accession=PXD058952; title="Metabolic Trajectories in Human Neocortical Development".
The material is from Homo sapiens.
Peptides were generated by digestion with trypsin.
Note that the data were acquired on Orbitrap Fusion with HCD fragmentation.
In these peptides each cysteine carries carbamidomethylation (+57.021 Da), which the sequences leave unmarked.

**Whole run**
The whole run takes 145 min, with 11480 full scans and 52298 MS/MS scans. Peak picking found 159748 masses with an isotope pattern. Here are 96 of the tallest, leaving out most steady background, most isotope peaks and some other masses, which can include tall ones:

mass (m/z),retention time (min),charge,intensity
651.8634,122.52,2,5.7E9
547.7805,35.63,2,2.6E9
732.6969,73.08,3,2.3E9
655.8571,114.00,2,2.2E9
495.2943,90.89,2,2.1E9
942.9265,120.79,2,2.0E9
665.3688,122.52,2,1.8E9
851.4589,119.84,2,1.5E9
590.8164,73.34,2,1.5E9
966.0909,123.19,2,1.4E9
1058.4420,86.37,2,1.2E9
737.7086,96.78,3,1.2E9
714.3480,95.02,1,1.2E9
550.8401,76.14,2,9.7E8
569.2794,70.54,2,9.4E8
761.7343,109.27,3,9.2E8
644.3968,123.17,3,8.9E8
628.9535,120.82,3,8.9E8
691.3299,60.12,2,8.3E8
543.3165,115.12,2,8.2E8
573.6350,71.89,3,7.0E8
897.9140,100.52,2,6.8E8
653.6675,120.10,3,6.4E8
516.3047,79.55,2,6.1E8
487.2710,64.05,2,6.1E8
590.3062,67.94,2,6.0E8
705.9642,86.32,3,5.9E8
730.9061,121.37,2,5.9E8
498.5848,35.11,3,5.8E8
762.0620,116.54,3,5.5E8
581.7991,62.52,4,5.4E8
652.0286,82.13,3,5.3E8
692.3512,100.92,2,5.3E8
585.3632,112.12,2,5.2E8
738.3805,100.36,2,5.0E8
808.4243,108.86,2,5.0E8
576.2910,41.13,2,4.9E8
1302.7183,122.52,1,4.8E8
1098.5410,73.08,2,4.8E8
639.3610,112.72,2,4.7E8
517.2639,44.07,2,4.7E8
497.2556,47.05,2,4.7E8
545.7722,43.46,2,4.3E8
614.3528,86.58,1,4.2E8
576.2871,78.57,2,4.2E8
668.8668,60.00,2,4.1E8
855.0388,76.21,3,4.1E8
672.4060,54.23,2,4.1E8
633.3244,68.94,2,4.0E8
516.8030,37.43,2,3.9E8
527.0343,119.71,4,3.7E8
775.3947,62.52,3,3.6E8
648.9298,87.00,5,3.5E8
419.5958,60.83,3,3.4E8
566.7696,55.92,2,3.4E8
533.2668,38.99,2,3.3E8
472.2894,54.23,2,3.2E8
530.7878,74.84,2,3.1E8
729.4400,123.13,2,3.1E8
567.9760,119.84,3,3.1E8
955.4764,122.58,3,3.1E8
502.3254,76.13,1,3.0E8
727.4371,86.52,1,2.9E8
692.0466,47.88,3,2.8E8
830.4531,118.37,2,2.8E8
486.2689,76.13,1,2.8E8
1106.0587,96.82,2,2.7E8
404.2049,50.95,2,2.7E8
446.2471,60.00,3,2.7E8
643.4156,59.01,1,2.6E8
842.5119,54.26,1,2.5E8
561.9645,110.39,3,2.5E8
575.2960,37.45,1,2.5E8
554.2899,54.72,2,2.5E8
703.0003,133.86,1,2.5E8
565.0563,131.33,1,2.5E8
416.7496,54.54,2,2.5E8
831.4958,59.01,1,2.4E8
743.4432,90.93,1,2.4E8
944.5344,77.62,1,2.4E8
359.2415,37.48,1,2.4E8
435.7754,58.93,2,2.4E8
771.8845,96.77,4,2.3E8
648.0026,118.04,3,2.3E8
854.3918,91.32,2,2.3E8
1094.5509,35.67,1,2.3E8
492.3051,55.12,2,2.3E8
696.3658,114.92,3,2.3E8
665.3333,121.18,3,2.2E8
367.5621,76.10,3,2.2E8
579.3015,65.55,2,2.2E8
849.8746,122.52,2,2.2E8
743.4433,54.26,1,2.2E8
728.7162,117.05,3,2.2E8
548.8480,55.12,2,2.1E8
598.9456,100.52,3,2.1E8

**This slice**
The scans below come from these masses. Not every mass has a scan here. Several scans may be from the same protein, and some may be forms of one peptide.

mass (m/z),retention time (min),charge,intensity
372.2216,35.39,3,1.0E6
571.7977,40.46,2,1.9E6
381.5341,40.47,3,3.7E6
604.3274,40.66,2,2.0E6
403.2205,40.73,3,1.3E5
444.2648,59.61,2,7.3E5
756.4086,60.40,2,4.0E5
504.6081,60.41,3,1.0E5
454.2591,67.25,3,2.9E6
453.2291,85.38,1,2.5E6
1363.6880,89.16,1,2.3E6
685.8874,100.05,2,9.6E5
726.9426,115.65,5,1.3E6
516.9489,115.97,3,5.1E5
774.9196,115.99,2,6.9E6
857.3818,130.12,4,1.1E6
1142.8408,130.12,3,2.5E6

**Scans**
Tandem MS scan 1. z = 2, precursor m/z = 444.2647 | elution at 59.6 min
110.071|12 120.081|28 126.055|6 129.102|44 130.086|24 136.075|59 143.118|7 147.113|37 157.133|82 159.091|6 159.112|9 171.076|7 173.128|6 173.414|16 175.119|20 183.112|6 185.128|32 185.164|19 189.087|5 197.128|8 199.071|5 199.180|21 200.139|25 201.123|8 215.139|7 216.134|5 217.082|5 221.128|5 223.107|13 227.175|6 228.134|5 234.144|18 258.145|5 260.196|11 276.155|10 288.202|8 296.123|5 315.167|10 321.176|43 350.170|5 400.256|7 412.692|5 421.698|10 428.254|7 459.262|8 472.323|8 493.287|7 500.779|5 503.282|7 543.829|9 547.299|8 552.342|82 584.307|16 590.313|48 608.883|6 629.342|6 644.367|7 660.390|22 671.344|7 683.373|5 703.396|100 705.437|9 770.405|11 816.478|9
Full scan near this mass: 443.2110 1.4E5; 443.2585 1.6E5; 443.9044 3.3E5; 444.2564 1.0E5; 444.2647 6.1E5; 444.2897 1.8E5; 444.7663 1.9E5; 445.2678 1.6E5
Best match: ALLSNIEK, 0.99
Assignments: y6 (703.396) | a2 (157.133) | y5 (590.313) | y1-H2O (129.102) | y1 (147.113) | b2 (185.128) | y1-NH3 (130.086) | internal LSN (315.167) | y2 (276.155) | y7 (816.478) | y4 (503.282) | y2-H2O (258.145)

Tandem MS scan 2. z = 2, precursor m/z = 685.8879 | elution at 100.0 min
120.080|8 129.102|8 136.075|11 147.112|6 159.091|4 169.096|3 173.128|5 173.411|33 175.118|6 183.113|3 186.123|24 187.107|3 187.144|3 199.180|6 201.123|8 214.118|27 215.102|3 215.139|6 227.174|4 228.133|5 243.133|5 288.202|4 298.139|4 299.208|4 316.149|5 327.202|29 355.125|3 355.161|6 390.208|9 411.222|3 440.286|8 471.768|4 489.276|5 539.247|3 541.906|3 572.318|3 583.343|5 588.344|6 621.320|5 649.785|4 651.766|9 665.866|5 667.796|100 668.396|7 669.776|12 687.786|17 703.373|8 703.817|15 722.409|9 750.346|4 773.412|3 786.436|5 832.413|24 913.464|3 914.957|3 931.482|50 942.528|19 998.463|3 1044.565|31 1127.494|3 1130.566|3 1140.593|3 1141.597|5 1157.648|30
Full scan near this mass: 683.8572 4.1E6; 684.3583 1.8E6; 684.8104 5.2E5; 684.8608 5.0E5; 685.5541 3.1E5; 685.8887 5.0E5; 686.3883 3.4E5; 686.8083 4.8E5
Best match: NVLIVEDVVGTGR, 0.99
Assignments: y9 (931.482) | y10 (1044.565) | y11 (1157.648) | b3 (327.202) | b2 (214.118) | a2 (186.123) | y8 (832.413) | y4 (390.208) | b4 (440.286) | y7 (703.373) | b6 (668.396) | y6 (588.344) | internal LI-CO (199.180) | y1 (175.118) | y5 (489.276) | a3 (299.208) | internal LI (227.174) | internal DV (215.102) | internal DV-CO (187.107) | y9-H2O (913.464)

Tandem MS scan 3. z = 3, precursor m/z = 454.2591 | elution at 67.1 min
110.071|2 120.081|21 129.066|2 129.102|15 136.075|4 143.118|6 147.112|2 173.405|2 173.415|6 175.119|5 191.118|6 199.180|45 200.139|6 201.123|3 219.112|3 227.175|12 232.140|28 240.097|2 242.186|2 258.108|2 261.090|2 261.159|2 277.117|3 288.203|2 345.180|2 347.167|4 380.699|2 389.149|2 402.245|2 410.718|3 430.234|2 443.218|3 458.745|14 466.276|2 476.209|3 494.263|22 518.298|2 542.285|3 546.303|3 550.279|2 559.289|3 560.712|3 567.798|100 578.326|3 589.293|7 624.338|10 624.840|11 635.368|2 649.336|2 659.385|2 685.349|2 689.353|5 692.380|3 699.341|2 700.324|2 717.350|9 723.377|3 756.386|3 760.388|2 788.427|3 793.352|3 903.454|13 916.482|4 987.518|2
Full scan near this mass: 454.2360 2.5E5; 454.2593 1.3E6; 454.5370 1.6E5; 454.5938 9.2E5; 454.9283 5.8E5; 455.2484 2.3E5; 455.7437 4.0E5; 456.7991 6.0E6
Best match: no peptide assigned

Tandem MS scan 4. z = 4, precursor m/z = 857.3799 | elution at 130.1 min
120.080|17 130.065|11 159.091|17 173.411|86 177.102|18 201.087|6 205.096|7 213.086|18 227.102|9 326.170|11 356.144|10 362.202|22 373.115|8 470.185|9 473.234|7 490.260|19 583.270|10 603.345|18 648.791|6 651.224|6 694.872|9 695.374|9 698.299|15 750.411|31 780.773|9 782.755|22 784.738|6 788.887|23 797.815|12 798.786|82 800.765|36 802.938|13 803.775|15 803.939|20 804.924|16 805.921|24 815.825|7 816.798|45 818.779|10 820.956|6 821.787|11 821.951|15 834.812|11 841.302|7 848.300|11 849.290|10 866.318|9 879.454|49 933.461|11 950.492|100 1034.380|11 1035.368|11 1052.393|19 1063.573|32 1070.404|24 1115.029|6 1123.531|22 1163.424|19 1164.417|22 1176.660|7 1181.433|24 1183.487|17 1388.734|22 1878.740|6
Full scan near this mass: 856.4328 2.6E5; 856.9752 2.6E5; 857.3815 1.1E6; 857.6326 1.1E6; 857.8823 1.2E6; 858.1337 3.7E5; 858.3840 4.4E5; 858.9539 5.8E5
Best match: GFSDEDNTWEPEENLDCPDLIAEFLQSQK, 0.99
Assignments: y8 (950.492) | y7 (879.454) | y9 (1063.573) | y6 (750.411) | b10 (1181.433) | y12 (1388.734) | y19++ (1123.531) | b10-NH3 (1164.417) | y3 (362.202) | b9 (1052.393) | y4 (490.260) | b10-H2O (1163.424) | internal PD (213.086) | y5 (603.345) | a2 (177.102) | imm. F (120.080) | imm. W (159.091) | internal PEENLD (698.299) | b8-H2O (848.300) | y8-NH3 (933.461) | internal PDL (326.170) | b9-H2O (1034.380) | b9-NH3 (1035.368) | internal EPE (356.144) | internal PEENL (583.270) | b8-NH3 (849.290) | y12++ isotope (695.374) | internal EP (227.102) | y12++ (694.872) | b8 (866.318) | internal PEEN (470.185) | internal DCP (373.115) | y4-NH3 (473.234) | b2 (205.096) | y10 (1176.660) | y19-NH3++ (1115.029) | internal AE (201.087) | b16 (1878.740) | b6 (651.224)

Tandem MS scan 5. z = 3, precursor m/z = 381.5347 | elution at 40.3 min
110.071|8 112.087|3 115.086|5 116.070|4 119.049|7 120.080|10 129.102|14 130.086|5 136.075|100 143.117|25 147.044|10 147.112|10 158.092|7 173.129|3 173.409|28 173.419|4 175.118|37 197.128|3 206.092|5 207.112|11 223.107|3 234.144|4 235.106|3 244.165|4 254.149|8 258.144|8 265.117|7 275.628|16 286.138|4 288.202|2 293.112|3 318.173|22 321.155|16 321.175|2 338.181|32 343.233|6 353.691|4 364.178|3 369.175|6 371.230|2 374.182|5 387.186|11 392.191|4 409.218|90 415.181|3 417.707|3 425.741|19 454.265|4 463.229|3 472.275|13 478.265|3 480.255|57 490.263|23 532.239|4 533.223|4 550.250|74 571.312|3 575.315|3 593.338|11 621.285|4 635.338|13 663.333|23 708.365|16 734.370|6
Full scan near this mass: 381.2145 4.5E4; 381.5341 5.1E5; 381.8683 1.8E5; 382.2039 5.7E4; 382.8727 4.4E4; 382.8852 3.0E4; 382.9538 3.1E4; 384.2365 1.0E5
Best match: ITDYGLASFR, 0.85
Assignments: imm. Y (136.075) | y3 (409.218) | b5 (550.250) | y4 (480.255) | y1 (175.118) | b6 (663.333) | a6 (635.338) | internal SF-CO (207.112) | y5 (593.338) | imm. F (120.080) | y1-NH3 (158.092) | b7 (734.370) | y3-NH3 (392.191) | b5-H2O (532.239) | internal SF (235.106) | y4-NH3 (463.229) | b2-H2O (197.128) | imm. R-NH3 (112.087)

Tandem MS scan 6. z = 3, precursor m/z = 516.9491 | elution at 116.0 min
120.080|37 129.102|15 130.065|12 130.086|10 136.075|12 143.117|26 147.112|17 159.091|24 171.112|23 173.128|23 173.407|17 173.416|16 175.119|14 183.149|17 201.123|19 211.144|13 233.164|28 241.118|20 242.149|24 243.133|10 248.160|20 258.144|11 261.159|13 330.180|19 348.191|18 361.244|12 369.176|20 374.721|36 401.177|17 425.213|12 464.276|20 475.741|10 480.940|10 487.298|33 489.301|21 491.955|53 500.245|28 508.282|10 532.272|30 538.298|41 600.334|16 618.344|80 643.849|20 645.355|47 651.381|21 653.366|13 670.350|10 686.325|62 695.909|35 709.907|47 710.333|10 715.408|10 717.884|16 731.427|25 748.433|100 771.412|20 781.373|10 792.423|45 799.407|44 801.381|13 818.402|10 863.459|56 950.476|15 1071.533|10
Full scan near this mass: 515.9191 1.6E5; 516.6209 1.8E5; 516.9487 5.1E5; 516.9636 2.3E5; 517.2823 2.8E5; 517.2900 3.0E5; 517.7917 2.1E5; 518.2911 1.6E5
Best match: ISFLENNLEQLTK, 0.99
Assignments: y5 (618.344) | imm. F (120.080) | y6 (731.427) | a2 (173.128) | y4 (489.301) | y2 (248.160) | b2 (201.123) | b3-H2O (330.180) | b3 (348.191) | y1 (147.112) | y5-H2O (600.334) | y1-H2O (129.102) | b7-NH3 (801.381) | y3 (361.244) | y9-NH3 (1071.533) | y1-NH3 (130.086) | b7 (818.402)

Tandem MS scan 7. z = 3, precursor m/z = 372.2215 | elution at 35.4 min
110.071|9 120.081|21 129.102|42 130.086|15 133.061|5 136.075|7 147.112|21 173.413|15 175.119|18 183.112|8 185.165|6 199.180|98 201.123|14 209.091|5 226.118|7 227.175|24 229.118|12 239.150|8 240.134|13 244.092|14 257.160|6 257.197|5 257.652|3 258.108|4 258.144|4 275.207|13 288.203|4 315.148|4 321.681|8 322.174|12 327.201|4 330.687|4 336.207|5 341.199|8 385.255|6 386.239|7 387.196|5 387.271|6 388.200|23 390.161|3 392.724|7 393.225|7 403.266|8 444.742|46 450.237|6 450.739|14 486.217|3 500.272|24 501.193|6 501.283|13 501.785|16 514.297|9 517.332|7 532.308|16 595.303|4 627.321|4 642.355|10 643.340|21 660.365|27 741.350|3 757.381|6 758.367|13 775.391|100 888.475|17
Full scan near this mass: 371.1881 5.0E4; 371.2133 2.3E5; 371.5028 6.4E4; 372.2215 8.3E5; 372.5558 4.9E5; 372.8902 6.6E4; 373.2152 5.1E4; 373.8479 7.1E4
Best match: LLLDQEQKK, 0.99
Assignments: y6 (775.391) | a2 (199.180) | y7++ (444.742) | y1-H2O (129.102) | y5 (660.365) | b2 (227.175) | y6++ (388.200) | y5-NH3 (643.340) | y1 (147.112) | y7 (888.475) | y8++ isotope (501.785) | y4 (532.308) | y1-NH3 (130.086) | internal DQ (244.092) | internal LD-CO (201.123) | y8++ (501.283) | y6-NH3 (758.367) | y2 (275.207) | internal LD (229.118) | y5-NH3++ (322.174) | y5-H2O (642.355) | y4-H2O (514.297) | y3 (403.266) | y5-H2O++ (321.681) | y3-NH3 (386.239) | y6-H2O (757.381) | y3-H2O (385.255) | internal DQEQ (501.193) | internal QK (257.160) | y2-H2O (257.197) | y5++ (330.687) | y4-NH3++ (258.144) | internal QE (258.108) | y4-H2O++ (257.652) | internal LDQE (486.217)

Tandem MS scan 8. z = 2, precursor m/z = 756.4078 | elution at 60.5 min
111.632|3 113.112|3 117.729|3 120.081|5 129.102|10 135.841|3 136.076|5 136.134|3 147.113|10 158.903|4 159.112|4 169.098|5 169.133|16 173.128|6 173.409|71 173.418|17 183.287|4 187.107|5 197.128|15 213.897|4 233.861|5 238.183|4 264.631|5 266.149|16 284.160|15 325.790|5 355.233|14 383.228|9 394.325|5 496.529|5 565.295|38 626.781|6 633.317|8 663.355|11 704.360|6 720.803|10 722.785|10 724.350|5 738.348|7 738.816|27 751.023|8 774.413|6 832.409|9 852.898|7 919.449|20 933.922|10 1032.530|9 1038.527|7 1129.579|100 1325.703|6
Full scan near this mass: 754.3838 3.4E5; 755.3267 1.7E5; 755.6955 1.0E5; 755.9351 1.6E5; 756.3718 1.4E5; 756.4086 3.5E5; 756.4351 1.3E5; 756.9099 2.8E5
Best match: VSPVPLSGAAAGTEQK, 0.99
Assignments: y12 (1129.579) | y12++ (565.295) | y10 (919.449) | b3-H2O (266.149) | internal PV-CO (169.133) | internal PV (197.128) | b3 (284.160) | a4 (355.233) | y14++ (663.355) | y1 (147.113) | y1-H2O (129.102) | y9 (832.409) | y11 (1032.530) | b4 (383.228) | y6 (633.317) | y7 (704.360) | y14 (1325.703) | b2 (187.107) | b2-H2O (169.098) | a2 (159.112)

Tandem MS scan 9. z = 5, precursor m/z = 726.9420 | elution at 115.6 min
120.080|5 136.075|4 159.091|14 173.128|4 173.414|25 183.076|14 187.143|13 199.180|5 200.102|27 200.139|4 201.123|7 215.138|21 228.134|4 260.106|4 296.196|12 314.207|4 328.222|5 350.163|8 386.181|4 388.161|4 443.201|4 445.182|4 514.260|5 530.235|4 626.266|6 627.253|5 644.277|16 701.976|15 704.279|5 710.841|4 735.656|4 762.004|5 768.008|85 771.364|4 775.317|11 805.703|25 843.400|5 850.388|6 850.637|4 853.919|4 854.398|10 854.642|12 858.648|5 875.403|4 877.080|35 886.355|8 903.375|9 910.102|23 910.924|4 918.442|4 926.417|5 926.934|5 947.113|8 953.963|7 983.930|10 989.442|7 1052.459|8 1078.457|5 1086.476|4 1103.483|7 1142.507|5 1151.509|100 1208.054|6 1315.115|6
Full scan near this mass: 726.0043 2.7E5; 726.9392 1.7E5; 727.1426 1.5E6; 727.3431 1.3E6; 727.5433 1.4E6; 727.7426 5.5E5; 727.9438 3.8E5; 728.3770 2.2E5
Best match: AQWGSNMQVTLIPTHDSEVMREWYQETHEK, 0.99
Assignments: y18++ (1151.509) | y18+++ (768.008) | y21+++ (877.080) | b2 (200.102) | y19+++ (805.703) | y22+++ (910.102) | internal TL (215.138) | b6 (644.277) | y16+++ (701.976) | b2-NH3 (183.076) | imm. W (159.091) | internal TL-CO (187.143) | internal VTL-H2O (296.196) | b7 (775.317) | y15++ (983.930) | b8 (903.375) | b8-NH3 (886.355) | y16++ (1052.459) | internal VT (201.123) | b10 (1103.483) | y19++ (1208.054) | b6-H2O (626.266) | y21++ (1315.115) | y4 (514.260) | y18-H2O++ (1142.507) | y14++ (926.417) | y20+++ (843.400) | internal TLI (328.222) | b6-NH3 (627.253) | y17+++ (735.656) | b3 (386.181) | internal QV (228.134) | internal VT-CO (173.128) | internal MQ (260.106) | internal WGSN (445.182) | b4 (443.201) | internal QV-CO (200.139) | imm. Y (136.075) | b5 (530.235) | internal VTL (314.207) | y6 (771.364)

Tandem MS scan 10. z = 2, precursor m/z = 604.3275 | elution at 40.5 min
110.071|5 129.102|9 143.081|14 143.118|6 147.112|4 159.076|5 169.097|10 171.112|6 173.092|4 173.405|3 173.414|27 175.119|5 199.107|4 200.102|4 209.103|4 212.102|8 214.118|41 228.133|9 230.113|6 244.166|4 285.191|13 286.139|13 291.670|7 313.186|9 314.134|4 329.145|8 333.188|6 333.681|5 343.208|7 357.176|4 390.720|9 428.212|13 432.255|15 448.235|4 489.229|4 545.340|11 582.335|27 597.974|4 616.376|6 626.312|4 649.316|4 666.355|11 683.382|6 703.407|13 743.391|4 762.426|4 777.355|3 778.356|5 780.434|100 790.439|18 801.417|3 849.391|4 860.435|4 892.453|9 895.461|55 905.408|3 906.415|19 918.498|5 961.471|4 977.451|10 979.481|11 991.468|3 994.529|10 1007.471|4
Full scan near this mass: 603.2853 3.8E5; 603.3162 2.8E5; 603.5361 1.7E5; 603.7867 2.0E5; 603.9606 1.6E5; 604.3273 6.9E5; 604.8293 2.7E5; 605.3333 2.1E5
Best match: AAAVDPTPAAPAR, 0.99
Assignments: y8 (780.434) | y9 (895.461) | b3 (214.118) | y6 (582.335) | b2 (143.081) | a4 (285.191) | b5 (428.212) | internal AVD (286.139) | y7-NH3 (666.355) | internal PA (169.097) | y10 (994.529) | b4 (313.186) | y8++ (390.720) | y6++ (291.670) | y3 (343.208) | internal AV (171.112) | internal AV-CO (143.118) | y7 (683.382) | y7-H2O++ (333.188) | y7-NH3++ (333.681) | y1 (175.119) | internal DPT (314.134) | internal PT (199.107) | internal AAVD (357.176) | y8-H2O (762.426) | y9++ (448.235) | b7 (626.312)

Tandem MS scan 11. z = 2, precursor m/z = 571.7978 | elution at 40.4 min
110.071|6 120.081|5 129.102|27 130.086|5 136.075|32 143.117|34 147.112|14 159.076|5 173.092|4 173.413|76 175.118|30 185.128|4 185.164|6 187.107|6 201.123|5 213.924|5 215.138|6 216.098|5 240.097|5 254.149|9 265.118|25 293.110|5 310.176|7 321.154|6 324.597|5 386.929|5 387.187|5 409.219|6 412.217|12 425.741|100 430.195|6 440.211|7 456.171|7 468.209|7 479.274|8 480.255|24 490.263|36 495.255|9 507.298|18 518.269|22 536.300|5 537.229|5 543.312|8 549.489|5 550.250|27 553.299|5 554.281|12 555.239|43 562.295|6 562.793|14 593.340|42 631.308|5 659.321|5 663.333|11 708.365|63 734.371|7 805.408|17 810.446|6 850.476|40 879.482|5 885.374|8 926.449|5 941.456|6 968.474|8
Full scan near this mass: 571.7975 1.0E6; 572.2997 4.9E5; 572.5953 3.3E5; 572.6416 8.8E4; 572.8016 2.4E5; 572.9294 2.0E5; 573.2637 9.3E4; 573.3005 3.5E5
Same neutral mass as scan 5, in a different charge state and at about the same time. Recurring here: scan 5's b5, b6, b7, y1, y3, y4 and y5.
Best match: ITDYGLASFR, 0.95
Assignments: y5 (593.340) | imm. Y (136.075) | y1 (175.118) | b5 (550.250) | y4 (480.255) | p-H2O++ (562.793) | b6 (663.333) | b9 (968.474) | b7 (734.371) | y3 (409.219) | b2 (215.138) | imm. F (120.081)

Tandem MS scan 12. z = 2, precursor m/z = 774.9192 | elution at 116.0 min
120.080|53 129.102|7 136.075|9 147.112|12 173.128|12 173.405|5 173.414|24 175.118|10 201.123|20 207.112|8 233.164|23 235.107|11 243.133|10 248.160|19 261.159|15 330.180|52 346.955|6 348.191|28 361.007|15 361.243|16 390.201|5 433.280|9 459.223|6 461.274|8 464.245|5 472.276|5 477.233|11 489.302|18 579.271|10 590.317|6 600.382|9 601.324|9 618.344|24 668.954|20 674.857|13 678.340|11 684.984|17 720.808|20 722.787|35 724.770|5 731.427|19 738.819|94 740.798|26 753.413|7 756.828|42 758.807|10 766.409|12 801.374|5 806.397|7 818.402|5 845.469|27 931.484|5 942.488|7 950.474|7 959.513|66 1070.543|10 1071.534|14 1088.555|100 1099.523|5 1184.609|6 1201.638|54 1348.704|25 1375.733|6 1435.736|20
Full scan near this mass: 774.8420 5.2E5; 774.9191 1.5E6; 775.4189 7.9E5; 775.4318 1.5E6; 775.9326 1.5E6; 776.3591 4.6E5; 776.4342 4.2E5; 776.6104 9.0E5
The same neutral mass as scan 6, in a different charge state and at about the same time. The peaks in common include scan 6's b3, b7, y1, y2, y3, y4, y5 and y6.
Best match: ISFLENNLEQLTK, 0.99
Assignments: y9 (1088.555) | y8 (959.513) | y10 (1201.638) | imm. F (120.080) | b3-H2O (330.180) | b3 (348.191) | y7 (845.469) | y11 (1348.704) | y5 (618.344) | internal FL-CO (233.164) | y12 (1435.736) | b2 (201.123) | y2 (248.160) | y6 (731.427) | y4 (489.302) | y3 (361.243) | internal FL (261.159) | y9-NH3 (1071.534) | y11++ (674.857) | y1 (147.112) | a2 (173.128) | internal SF (235.107) | internal SFLE (477.233) | internal LE (243.133) | y9-H2O (1070.543) | a4 (433.280) | y10++ (601.324) | internal SF-CO (207.112) | b4 (461.274) | y1-H2O (129.102) | y8-NH3 (942.488) | b5 (590.317) | y10-NH3 (1184.609) | internal FLE (390.201) | b8 (931.484) | y4-NH3 (472.276) | b7 (818.402) | b7-NH3 (801.374)

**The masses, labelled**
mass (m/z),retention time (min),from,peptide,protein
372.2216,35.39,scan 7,LLLDQEQKK,DNAJC8
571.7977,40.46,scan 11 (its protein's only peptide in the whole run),ITDYGLASFR,NPR2 (rests on one peptide)
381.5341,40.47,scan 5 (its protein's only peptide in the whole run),ITDYGLASFR,NPR2 (rests on one peptide)
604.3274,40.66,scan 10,AAAVDPTPAAPAR,ATAT1
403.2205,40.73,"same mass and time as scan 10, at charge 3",AAAVDPTPAAPAR,ATAT1
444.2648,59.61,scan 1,ALLSNIEK,PRTFDC1
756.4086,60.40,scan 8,VSPVPLSGAAAGTEQK,ZNF462
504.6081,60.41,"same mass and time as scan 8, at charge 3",VSPVPLSGAAAGTEQK,ZNF462
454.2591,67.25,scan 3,not assigned,-
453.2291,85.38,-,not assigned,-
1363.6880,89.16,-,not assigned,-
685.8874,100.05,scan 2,NVLIVEDVVGTGR,PRTFDC1
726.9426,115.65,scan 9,AQWGSNMQVTLIPTHDSEVMREWYQETHEK,MAP1B
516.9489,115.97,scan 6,ISFLENNLEQLTK,KIF5B (or a close relative)
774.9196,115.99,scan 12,ISFLENNLEQLTK,KIF5B (or a close relative)
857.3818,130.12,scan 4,GFSDEDNTWEPEENLDCPDLIAEFLQSQK,CBX1
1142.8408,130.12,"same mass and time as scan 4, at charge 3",GFSDEDNTWEPEENLDCPDLIAEFLQSQK,CBX1

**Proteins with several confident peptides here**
- Scans 1 and 2: 2 peptides of Phosphoribosyltransferase domain-containing protein 1 (PRTFDC1, Q9NRG1). These scans cover residues 136-148 and 152-159 of its 225 residues.